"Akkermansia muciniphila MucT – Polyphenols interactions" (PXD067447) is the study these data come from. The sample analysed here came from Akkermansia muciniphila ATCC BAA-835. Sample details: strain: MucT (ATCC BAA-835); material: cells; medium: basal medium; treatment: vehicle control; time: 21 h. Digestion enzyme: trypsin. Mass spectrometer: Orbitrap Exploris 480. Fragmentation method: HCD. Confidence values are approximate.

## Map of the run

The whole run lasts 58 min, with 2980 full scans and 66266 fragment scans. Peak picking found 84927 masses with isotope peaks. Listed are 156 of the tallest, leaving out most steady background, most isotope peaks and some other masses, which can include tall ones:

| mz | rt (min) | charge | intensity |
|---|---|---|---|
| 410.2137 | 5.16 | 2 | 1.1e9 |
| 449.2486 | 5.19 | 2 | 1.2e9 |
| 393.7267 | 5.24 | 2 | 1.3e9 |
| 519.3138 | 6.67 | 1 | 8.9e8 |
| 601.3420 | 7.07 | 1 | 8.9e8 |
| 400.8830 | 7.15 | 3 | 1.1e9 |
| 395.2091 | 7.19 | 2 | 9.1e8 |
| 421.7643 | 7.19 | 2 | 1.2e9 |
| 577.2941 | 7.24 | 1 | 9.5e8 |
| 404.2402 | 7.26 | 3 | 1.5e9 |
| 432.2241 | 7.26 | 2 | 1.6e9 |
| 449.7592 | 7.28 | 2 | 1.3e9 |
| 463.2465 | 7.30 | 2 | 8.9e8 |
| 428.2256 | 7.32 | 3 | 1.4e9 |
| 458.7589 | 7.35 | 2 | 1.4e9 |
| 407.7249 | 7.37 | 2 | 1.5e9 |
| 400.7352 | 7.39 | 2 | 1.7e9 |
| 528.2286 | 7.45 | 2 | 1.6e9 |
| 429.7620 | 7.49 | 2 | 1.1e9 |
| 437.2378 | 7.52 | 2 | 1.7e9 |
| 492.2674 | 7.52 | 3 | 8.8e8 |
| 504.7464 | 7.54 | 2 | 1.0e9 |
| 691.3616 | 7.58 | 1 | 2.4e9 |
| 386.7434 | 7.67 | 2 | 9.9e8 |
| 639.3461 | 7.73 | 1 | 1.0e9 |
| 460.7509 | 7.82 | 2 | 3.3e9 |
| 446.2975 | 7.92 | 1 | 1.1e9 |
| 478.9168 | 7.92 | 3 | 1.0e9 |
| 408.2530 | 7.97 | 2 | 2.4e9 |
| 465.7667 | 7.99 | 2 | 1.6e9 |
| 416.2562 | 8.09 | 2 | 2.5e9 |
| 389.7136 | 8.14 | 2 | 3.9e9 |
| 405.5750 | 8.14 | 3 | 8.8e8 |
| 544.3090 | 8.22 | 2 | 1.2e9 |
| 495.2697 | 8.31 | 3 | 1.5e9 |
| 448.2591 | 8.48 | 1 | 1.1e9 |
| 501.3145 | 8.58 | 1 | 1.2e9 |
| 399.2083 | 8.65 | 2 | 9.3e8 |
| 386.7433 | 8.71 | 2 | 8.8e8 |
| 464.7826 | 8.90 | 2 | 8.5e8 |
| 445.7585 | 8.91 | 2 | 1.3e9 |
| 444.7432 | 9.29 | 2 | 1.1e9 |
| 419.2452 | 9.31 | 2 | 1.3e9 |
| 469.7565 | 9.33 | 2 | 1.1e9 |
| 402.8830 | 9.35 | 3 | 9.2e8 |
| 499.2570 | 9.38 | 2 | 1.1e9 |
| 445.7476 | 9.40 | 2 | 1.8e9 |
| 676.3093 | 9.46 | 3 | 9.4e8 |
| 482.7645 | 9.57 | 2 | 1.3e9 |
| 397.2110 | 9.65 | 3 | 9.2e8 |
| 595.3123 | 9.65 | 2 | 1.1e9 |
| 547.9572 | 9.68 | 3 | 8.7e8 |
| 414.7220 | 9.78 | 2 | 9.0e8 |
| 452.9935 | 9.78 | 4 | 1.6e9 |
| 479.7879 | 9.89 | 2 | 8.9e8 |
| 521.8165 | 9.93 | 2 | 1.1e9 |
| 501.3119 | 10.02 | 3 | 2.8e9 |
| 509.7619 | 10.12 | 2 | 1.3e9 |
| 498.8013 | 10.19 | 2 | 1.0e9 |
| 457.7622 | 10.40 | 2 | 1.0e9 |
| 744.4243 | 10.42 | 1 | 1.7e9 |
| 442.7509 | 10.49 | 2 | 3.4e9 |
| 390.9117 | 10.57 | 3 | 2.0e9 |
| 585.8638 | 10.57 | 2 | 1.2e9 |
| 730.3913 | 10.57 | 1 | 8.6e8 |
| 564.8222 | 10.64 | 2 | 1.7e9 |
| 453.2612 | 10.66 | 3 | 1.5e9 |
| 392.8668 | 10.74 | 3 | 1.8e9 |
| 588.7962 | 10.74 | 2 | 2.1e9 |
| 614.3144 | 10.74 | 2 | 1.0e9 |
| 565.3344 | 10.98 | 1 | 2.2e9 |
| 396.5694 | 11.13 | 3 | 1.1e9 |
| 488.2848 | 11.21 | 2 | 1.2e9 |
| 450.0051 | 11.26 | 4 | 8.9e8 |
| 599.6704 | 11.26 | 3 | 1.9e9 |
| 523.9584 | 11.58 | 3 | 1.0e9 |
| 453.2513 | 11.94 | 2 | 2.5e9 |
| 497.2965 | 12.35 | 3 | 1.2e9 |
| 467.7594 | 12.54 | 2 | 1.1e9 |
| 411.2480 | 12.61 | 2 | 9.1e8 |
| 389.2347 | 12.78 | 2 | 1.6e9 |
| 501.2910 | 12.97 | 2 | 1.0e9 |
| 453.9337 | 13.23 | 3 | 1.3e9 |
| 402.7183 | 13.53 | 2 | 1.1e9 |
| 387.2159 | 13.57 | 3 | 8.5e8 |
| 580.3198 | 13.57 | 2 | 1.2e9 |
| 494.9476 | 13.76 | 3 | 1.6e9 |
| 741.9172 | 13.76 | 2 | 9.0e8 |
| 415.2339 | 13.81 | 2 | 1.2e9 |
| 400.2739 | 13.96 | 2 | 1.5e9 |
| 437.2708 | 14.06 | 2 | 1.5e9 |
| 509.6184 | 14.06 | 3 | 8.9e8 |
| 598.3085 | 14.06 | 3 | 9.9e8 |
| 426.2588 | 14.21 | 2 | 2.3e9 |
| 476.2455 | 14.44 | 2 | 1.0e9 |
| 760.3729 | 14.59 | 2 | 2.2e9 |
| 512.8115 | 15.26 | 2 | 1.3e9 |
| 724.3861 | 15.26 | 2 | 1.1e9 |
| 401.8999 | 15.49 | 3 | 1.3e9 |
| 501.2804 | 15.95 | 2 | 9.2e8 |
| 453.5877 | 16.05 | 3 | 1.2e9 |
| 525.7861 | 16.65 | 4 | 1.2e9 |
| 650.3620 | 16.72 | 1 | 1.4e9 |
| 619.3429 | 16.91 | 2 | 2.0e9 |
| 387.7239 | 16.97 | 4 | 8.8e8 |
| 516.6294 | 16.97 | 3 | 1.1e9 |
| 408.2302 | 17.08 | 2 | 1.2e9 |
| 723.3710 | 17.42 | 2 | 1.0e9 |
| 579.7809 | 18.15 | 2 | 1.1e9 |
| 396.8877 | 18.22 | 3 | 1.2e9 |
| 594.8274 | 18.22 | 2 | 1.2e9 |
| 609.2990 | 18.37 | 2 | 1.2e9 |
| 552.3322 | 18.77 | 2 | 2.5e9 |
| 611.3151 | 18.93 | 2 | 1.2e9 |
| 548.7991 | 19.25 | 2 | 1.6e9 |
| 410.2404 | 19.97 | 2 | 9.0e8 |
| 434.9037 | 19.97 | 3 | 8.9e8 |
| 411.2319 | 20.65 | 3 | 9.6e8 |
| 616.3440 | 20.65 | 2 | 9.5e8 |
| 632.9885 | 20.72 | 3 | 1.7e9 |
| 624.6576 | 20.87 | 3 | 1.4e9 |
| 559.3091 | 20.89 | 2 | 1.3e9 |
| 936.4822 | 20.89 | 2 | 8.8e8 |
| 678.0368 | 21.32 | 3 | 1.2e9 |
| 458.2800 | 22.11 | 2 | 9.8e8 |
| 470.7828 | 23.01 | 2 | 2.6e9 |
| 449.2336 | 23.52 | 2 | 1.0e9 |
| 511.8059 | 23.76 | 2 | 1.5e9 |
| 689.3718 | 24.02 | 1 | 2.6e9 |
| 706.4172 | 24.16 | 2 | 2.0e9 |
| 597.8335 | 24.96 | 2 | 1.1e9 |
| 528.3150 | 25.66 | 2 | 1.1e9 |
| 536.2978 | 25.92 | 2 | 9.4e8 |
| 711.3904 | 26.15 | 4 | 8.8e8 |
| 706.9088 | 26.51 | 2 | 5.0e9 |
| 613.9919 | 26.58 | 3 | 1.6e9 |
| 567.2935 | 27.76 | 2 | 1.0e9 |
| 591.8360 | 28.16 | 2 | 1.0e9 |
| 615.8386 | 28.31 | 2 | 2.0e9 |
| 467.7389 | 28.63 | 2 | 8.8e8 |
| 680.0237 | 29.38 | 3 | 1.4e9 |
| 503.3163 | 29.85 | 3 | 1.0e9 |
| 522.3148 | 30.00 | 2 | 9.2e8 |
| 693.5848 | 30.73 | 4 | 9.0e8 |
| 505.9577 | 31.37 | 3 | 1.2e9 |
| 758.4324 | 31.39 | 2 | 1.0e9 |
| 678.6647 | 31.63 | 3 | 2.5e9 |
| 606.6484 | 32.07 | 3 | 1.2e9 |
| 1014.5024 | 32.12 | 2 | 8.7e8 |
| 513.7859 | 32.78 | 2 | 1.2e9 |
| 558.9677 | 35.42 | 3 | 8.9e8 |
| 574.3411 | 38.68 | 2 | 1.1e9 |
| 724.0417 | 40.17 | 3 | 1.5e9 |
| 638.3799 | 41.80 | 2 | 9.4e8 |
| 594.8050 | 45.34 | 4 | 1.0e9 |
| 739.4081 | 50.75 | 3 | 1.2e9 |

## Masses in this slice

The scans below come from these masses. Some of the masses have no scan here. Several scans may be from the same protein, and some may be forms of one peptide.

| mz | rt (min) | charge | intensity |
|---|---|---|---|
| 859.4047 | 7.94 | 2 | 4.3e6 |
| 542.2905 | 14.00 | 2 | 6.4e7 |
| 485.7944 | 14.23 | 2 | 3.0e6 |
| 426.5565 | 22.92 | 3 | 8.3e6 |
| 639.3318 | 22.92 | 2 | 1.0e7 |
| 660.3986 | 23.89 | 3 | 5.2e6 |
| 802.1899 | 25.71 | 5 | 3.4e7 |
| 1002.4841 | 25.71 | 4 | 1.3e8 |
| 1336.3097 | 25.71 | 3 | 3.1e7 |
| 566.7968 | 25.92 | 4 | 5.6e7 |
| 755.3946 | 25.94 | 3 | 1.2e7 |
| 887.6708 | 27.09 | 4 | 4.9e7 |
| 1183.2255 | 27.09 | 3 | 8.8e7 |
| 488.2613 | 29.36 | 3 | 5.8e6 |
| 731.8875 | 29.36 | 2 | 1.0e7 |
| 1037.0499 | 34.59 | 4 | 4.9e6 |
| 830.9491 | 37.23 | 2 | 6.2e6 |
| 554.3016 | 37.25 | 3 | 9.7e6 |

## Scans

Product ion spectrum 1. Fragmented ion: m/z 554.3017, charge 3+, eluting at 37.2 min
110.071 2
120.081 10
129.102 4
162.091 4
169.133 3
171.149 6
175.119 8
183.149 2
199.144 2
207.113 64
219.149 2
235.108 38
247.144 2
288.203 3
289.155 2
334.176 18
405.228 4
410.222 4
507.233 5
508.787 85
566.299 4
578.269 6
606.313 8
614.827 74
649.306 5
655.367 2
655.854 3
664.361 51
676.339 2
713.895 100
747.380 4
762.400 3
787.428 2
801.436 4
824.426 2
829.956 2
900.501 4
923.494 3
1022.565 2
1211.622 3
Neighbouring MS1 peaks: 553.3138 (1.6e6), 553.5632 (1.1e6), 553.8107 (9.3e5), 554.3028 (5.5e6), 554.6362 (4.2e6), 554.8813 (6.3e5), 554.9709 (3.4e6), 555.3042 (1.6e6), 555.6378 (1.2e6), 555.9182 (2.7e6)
ID: SFVVPDLRAAAEVMR
Probability correct: 0.99
Other possibilities: n/a
From: LUD domain-containing protein (Amuc_1287, B2URM7)
Peak labels: 120.081 [imm F], 171.149 [internal VV-CO], 175.119 [y1], 199.144 [internal VV], 207.113 [a2], 219.149 [internal FV-CO], 235.108 [b2], 247.144 [internal FV], 334.176 [b3], 405.228 [y3], 508.787 [y9^2], 566.299 [y10^2], 606.313 [y11-NH3^2], 614.827 [y11^2], 655.854 [y12-NH3^2], 664.361 [y12^2], 676.339 [y6], 713.895 [y13^2], 747.380 [y7], 787.428 [y14^2], 1211.622 [y11-NH3]

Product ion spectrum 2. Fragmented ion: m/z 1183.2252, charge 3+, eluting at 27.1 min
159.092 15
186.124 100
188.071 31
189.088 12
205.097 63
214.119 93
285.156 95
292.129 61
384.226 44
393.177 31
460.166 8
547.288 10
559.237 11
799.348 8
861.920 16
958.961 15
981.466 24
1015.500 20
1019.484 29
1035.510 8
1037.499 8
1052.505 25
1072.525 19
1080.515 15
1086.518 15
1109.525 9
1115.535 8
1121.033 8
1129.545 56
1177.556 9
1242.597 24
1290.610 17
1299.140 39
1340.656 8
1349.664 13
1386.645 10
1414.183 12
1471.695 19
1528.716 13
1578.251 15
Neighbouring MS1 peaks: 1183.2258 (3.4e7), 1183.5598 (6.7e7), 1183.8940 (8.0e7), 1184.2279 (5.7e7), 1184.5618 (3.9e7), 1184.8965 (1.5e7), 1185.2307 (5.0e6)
ID: NVAVYSTGKDKQGSTADGHINNPELTEDNVTSW
Probability correct: 0.99
Other possibilities: n/a
From: Prepilin-type N-terminal cleavage/methylation domain-containing protein (Amuc_0745, B2UQ46)
Peak labels: 159.092 [imm W], 186.124 [a2], 189.088 [internal ST], 205.097 [y1], 214.119 [b2], 285.156 [b3], 292.129 [y2], 384.226 [b4], 393.177 [y3], 460.166 [internal TEDN], 547.288 [b5], 861.920 [b17^2], 958.961 [b19^2], 1015.500 [b20^2], 1035.510 [b10], 1072.525 [b21^2], 1121.033 [b22-NH3^2], 1129.545 [b22^2], 1177.556 [p-NH3^3], 1242.597 [b24^2], 1299.140 [b25^2], 1340.656 [b26-H2O^2], 1349.664 [b26^2], 1414.183 [b27^2], 1471.695 [b28^2], 1528.716 [b29^2], 1578.251 [b30^2]

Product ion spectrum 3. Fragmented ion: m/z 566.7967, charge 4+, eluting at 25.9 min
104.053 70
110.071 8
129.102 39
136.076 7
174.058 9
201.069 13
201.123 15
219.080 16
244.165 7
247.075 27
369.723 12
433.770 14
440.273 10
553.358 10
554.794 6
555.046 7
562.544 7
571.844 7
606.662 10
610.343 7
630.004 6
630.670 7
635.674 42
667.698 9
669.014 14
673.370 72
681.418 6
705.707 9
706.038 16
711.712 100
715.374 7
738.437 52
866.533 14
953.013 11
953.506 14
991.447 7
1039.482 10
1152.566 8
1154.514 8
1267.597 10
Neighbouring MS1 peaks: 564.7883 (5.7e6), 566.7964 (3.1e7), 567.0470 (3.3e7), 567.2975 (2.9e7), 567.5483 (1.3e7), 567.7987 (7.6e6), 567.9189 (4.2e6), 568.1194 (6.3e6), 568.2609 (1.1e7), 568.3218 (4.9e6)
ID: MDLSNFREEYLKGQLHRK
Probability correct: 0.99
Other possibilities: n/a
From: Pyridoxamine 5'-phosphate oxidase (Amuc_1262, B2URK2)
Peak labels: 104.053 [imm M], 110.071 [imm H], 129.102 [y1-H2O], 136.076 [imm Y], 201.123 [internal LS], 219.080 [a2], 247.075 [b2], 369.723 [y6^2], 433.770 [y7^2], 440.273 [y3], 553.358 [y4], 562.544 [p-NH3^4], 571.844 [y9^2], 606.662 [y14^3], 635.674 [y15^3], 673.370 [y16^3], 681.418 [y5], 711.712 [y17^3], 738.437 [y6], 866.533 [y7], 953.013 [y15^2]

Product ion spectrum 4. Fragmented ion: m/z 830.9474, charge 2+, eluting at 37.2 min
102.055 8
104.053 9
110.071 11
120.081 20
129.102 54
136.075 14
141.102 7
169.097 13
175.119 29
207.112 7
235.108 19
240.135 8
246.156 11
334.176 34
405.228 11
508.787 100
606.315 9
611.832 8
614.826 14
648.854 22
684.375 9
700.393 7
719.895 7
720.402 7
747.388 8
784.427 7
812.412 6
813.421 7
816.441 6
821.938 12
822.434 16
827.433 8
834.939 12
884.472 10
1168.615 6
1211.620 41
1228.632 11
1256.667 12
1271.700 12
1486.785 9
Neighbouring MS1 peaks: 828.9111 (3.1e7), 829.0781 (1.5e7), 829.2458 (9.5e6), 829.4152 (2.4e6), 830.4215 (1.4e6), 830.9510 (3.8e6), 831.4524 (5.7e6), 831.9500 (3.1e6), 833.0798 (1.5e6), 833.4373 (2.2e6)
The same neutral mass as scan 1, in a different charge state and at about the same time. The peaks in common include that scan's b2, b3, y1, y3, y7, y9^2 and y11^2.
ID: SFVVPDLRAAAEVMR
Probability correct: 0.99
Other possibilities: n/a
From: LUD domain-containing protein (Amuc_1287, B2URM7)
Peak labels: 102.055 [imm E], 104.053 [imm M], 120.081 [imm F], 175.119 [y1], 207.112 [a2], 235.108 [b2], 334.176 [b3], 405.228 [y3], 508.787 [y9^2], 606.315 [y11-NH3^2], 614.826 [y11^2], 747.388 [y7], 821.938 [p-H2O^2], 822.434 [p-NH3^2], 1211.620 [y11-NH3], 1256.667 [b12], 1486.785 [b14]

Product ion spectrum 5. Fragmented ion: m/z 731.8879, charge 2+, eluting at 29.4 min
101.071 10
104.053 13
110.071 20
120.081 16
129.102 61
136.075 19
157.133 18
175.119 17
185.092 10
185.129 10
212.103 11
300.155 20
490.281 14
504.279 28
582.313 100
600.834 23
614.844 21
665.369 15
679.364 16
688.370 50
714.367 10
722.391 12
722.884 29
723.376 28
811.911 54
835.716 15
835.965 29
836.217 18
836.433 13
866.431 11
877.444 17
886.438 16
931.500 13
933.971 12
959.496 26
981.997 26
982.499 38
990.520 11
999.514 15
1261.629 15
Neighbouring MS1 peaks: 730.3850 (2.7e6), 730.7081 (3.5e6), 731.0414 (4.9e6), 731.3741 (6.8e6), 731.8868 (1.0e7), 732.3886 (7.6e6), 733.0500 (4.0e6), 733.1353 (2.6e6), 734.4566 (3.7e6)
ID: ALDFLNREIRES
Probability correct: 0.90
Other possibilities: n/a
From: Uncharacterized protein (Amuc_0224, B2UMB8)
Peak labels: 120.081 [imm F], 157.133 [a2], 185.129 [b2], 300.155 [b3], 504.279 [y4], 582.313 [y9^2], 614.844 [b10^2], 679.364 [b11^2], 722.884 [p-H2O^2], 723.376 [p-NH3^2], 886.438 [y7-NH3], 931.500 [a8], 959.496 [b8], 1261.629 [y10-NH3]

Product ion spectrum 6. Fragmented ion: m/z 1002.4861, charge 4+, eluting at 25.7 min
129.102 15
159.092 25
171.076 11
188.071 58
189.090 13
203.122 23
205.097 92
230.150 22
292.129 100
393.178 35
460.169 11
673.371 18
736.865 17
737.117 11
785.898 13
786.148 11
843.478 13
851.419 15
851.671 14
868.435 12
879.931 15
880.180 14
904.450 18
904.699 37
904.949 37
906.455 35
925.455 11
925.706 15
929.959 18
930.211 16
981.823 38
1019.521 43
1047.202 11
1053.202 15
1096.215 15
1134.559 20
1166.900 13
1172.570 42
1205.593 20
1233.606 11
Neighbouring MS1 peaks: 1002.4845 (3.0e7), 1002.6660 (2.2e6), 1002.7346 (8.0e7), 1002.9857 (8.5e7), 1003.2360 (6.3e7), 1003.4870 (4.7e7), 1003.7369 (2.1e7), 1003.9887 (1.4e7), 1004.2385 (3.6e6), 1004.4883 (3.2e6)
Against scan 2, this peptide measures about 459.26 Da heavier. The peaks in common include that scan's y1, y2 and y3. Moved by the same mass: scan 2's b2 to 673.371 (b6 here), b4 to 843.478 (b8 here).
ID: MVTKNVAVYSTGKDKQGSTADGHINNPELTEDNVTSW
Probability correct: 0.90
Other possibilities: n/a
From: Prepilin-type N-terminal cleavage/methylation domain-containing protein (Amuc_0745, B2UQ46)
Peak labels: 159.092 [imm W], 171.076 [internal ST-H2O], 189.090 [internal ST], 203.122 [a2], 205.097 [y1], 230.150 [internal TK], 292.129 [y2], 393.178 [y3], 460.169 [internal TEDN], 673.371 [b6], 843.478 [b8], 868.435 [b25^3], 906.455 [b26^3], 981.823 [b28^3], 1019.521 [b29^3], 1053.202 [b30^3], 1096.215 [b31^3], 1134.559 [b32^3], 1172.570 [b33^3], 1205.593 [b34^3]

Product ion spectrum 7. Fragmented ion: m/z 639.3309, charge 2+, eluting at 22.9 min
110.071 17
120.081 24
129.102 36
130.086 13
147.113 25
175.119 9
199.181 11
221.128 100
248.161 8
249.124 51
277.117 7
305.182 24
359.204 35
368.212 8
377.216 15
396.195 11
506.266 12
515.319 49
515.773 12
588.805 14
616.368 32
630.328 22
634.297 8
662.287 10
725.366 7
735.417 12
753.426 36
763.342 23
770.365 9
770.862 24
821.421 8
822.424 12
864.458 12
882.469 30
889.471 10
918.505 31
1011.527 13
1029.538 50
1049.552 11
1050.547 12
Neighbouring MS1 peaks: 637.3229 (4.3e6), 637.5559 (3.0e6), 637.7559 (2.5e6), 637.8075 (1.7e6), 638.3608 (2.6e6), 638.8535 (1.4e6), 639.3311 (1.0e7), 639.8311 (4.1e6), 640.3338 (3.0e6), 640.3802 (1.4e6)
ID: TFFEHTPIGTK
Probability correct: 0.50
Other possibilities: TFFEHTPLGTK 0.50
From: ErfK/YbiS/YcfS/YnhG family protein (Amuc_2111, B2UPP2)
Peak labels for the first candidate: 110.071 [imm H], 120.081 [imm F], 129.102 [y1-H2O], 130.086 [y1-NH3], 147.113 [y1], 221.128 [a2], 248.161 [y2], 249.124 [b2], 277.117 [internal FE], 305.182 [y3], 368.212 [y7-H2O^2], 377.216 [y7^2], 396.195 [b3], 506.266 [y9-H2O^2], 515.319 [y5], 588.805 [y10^2], 616.368 [y6], 630.328 [p-H2O^2], 634.297 [a5], 662.287 [b5], 735.417 [y7-H2O], 753.426 [y7], 763.342 [b6], 864.458 [y8-H2O], 882.469 [y8], 1011.527 [y9-H2O], 1029.538 [y9]

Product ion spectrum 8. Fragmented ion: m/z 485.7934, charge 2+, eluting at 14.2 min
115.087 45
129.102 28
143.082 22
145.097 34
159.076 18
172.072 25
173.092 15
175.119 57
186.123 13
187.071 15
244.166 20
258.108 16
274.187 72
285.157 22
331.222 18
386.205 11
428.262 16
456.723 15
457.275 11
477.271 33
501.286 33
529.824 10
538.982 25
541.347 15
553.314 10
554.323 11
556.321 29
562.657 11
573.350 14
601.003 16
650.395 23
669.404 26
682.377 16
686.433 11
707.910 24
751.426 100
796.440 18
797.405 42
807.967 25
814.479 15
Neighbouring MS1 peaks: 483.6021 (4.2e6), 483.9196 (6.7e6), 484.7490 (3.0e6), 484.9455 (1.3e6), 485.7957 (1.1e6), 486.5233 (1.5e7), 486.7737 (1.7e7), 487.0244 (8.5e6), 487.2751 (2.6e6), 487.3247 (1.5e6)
ID: GNIILERR
Probability correct: 0.99
Other possibilities: n/a
From: Uncharacterized protein (Amuc_0224, B2UMB8)
Peak labels: 172.072 [b2], 175.119 [y1], 285.157 [b3], 331.222 [y2], 457.275 [y7^2], 556.321 [y4-NH3], 573.350 [y4], 669.404 [y5-NH3], 686.433 [y5]

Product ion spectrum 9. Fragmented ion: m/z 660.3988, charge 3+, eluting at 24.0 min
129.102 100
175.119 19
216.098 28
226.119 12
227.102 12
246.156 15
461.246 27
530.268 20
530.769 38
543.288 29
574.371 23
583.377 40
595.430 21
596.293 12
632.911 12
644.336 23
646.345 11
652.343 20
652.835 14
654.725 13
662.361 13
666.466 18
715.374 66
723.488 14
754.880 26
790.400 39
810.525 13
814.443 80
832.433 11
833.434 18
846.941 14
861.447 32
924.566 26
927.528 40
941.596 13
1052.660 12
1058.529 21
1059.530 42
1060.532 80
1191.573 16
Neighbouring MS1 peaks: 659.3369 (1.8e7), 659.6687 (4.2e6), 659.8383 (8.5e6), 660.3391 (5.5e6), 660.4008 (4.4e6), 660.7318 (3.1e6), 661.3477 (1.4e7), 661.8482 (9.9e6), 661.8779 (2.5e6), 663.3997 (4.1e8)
ID: RVILLAGSNKLVATPAEAR
Probability correct: 0.99
Other possibilities: n/a
From: LUD domain-containing protein (Amuc_1287, B2URM7)
Peak labels: 175.119 [y1], 216.098 [internal AGS], 246.156 [y2], 543.288 [y5], 574.371 [b11-H2O^2], 583.377 [b11^2], 595.430 [b5], 632.911 [b12^2], 644.336 [y6], 654.725 [p-NH3^3], 666.466 [b6], 715.374 [y7], 723.488 [b7], 810.525 [b8], 814.443 [y8], 924.566 [b9], 927.528 [y9], 1052.660 [b10]

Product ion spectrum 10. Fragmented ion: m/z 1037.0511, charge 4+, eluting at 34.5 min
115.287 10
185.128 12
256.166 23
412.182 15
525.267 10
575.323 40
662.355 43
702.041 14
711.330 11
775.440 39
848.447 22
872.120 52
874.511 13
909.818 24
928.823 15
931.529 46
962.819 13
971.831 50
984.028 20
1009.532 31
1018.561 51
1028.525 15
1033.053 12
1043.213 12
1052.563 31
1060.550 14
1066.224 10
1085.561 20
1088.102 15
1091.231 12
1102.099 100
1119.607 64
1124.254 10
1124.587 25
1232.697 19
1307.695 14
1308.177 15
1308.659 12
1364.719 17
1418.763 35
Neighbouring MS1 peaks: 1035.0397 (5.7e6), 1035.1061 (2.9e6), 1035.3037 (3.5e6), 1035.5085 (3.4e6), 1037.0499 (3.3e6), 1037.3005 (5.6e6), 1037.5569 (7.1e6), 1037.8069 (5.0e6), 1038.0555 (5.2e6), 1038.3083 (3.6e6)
ID: no confident match

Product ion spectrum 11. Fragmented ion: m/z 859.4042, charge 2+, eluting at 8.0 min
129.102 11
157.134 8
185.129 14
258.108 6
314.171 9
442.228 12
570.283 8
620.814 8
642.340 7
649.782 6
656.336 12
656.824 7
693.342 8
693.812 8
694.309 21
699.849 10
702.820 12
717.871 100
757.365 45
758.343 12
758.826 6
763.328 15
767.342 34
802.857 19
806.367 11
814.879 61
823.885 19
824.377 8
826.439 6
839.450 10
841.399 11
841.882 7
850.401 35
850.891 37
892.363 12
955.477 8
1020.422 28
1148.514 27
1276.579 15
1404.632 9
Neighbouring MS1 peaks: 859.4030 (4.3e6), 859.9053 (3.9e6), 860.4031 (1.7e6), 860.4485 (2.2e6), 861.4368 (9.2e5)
ID: LAEQQKQEREASDDA
Probability correct: 0.99
Other possibilities: n/a
From: Sel1 domain protein repeat-containing protein (Amuc_0241, B2UMD5)
Peak labels: 157.134 [a2], 185.129 [b2], 258.108 [internal EQ], 314.171 [b3], 442.228 [b4], 570.283 [b5], 620.814 [b10^2], 656.336 [b11^2], 693.812 [y12-H2O^2], 694.309 [y12-NH3^2], 699.849 [b12^2], 702.820 [y12^2], 757.365 [b13^2], 758.343 [y13-H2O^2], 758.826 [y13-NH3^2], 763.328 [y7], 767.342 [y13^2], 802.857 [y14^2], 806.367 [b14-NH3^2], 814.879 [b14^2], 826.439 [b7], 850.401 [p-H2O^2], 850.891 [p-NH3^2], 892.363 [y8], 955.477 [b8], 1020.422 [y9], 1148.514 [y10], 1276.579 [y11], 1404.632 [y12]

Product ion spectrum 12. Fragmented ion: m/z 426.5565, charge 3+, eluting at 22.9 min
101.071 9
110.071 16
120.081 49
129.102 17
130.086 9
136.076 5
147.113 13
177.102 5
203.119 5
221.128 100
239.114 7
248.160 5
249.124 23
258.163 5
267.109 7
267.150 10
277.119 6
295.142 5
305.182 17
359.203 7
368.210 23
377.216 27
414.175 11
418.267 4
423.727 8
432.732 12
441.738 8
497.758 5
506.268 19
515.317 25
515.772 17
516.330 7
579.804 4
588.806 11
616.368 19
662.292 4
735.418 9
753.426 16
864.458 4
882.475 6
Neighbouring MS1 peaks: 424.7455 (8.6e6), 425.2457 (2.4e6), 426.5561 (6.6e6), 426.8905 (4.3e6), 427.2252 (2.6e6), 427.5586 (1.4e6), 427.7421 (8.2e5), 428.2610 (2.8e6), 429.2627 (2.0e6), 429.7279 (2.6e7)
ID: TFFEHTPIGTK
Probability correct: 0.50
Other possibilities: TFFEHTPLGTK 0.50
From: ErfK/YbiS/YcfS/YnhG family protein (Amuc_2111, B2UPP2)
Peak labels for the first candidate: 110.071 [imm H], 120.081 [imm F], 129.102 [y1-H2O], 130.086 [y1-NH3], 147.113 [y1], 221.128 [a2], 239.114 [internal HT], 248.160 [y2], 249.124 [b2], 258.163 [y5^2], 267.109 [internal EH], 267.150 [internal FF-CO], 277.119 [internal FE], 295.142 [internal FF], 305.182 [y3], 368.210 [y7-H2O^2], 377.216 [y7^2], 414.175 [internal FEH], 418.267 [y4], 432.732 [y8-H2O^2], 441.738 [y8^2], 506.268 [y9-H2O^2], 515.317 [y5], 579.804 [y10-H2O^2], 588.806 [y10^2], 616.368 [y6], 662.292 [b5], 735.418 [y7-H2O], 753.426 [y7], 864.458 [y8-H2O], 882.475 [y8]

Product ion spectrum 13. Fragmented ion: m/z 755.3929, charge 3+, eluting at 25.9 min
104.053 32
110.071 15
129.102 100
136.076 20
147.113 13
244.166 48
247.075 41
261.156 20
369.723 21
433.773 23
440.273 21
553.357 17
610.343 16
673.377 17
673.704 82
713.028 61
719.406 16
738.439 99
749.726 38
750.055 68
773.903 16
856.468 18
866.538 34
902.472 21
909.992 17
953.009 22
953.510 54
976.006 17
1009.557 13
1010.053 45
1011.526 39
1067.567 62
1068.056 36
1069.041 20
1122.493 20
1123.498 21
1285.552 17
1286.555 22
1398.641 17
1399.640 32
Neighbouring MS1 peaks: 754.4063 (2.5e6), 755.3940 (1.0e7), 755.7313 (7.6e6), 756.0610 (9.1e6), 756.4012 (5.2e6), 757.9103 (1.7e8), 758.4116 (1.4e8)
Same neutral mass as scan 3, at another charge and at about the same time. Shared peaks include scan 3's b2, y3, y4, y6, y6^2, y7, y7^2 and y15^2.
ID: MDLSNFREEYLKGQLHRK
Probability correct: 0.99
Other possibilities: n/a
From: Pyridoxamine 5'-phosphate oxidase (Amuc_1262, B2URK2)
Peak labels: 104.053 [imm M], 110.071 [imm H], 129.102 [y1-H2O], 136.076 [imm Y], 147.113 [y1], 247.075 [b2], 369.723 [y6^2], 433.773 [y7^2], 440.273 [y3], 553.357 [y4], 738.439 [y6], 749.726 [p-NH3^3], 750.055 [p-NH3^3+i], 866.538 [y7], 953.009 [y15^2], 1009.557 [y16^2], 1122.493 [b9], 1123.498 [b9+i], 1285.552 [b10], 1286.555 [b10+i], 1398.641 [b11]

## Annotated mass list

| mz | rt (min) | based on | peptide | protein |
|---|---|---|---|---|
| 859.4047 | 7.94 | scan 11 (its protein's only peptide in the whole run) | LAEQQKQEREASDDA | Sel1 domain protein repeat-containing protein (B2UMD5) (rests on one peptide) |
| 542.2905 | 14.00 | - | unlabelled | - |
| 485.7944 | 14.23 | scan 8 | GNIILERR | Uncharacterized protein (B2UMB8) |
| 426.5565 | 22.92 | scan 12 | TFFEHTPIGTK (I or L uncertain) | ErfK/YbiS/YcfS/YnhG family protein (B2UPP2) |
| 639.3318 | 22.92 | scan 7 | TFFEHTPIGTK (I or L uncertain) | ErfK/YbiS/YcfS/YnhG family protein (B2UPP2) |
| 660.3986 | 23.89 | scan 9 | RVILLAGSNKLVATPAEAR | LUD domain-containing protein (B2URM7) |
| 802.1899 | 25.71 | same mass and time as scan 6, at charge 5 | MVTKNVAVYSTGKDKQGSTADGHINNPELTEDNVTSW | Prepilin-type N-terminal cleavage/methylation domain-containing protein (B2UQ46) |
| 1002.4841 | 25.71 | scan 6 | MVTKNVAVYSTGKDKQGSTADGHINNPELTEDNVTSW | Prepilin-type N-terminal cleavage/methylation domain-containing protein (B2UQ46) |
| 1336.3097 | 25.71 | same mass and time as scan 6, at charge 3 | MVTKNVAVYSTGKDKQGSTADGHINNPELTEDNVTSW | Prepilin-type N-terminal cleavage/methylation domain-containing protein (B2UQ46) |
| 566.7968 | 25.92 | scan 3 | MDLSNFREEYLKGQLHRK | Pyridoxamine 5'-phosphate oxidase (B2URK2) |
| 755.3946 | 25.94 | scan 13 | MDLSNFREEYLKGQLHRK | Pyridoxamine 5'-phosphate oxidase (B2URK2) |
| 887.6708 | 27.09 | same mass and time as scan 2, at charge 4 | NVAVYSTGKDKQGSTADGHINNPELTEDNVTSW | Prepilin-type N-terminal cleavage/methylation domain-containing protein (B2UQ46) |
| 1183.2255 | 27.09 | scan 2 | NVAVYSTGKDKQGSTADGHINNPELTEDNVTSW | Prepilin-type N-terminal cleavage/methylation domain-containing protein (B2UQ46) |
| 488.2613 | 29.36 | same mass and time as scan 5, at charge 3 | ALDFLNREIRES | Uncharacterized protein (B2UMB8) |
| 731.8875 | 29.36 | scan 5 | ALDFLNREIRES | Uncharacterized protein (B2UMB8) |
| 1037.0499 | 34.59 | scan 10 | unlabelled | - |
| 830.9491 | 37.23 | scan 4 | SFVVPDLRAAAEVMR | LUD domain-containing protein (B2URM7) |
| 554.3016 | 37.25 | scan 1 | SFVVPDLRAAAEVMR | LUD domain-containing protein (B2URM7) |

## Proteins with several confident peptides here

- Scans 1, 4 and 9: 2 peptides of LUD domain-containing protein (Amuc_1287, B2URM7). These scans cover residues 21-35 and 129-147 of its 210 residues.
- Scans 2 and 6: 2 peptides of Prepilin-type N-terminal cleavage/methylation domain-containing protein (Amuc_0745, B2UQ46). These scans cover residues 177-213 of its 213 residues.
- Scans 5 and 8: 2 peptides of Uncharacterized protein (Amuc_0224, B2UMB8). These scans cover residues 173-180 and 182-193 of its 193 residues.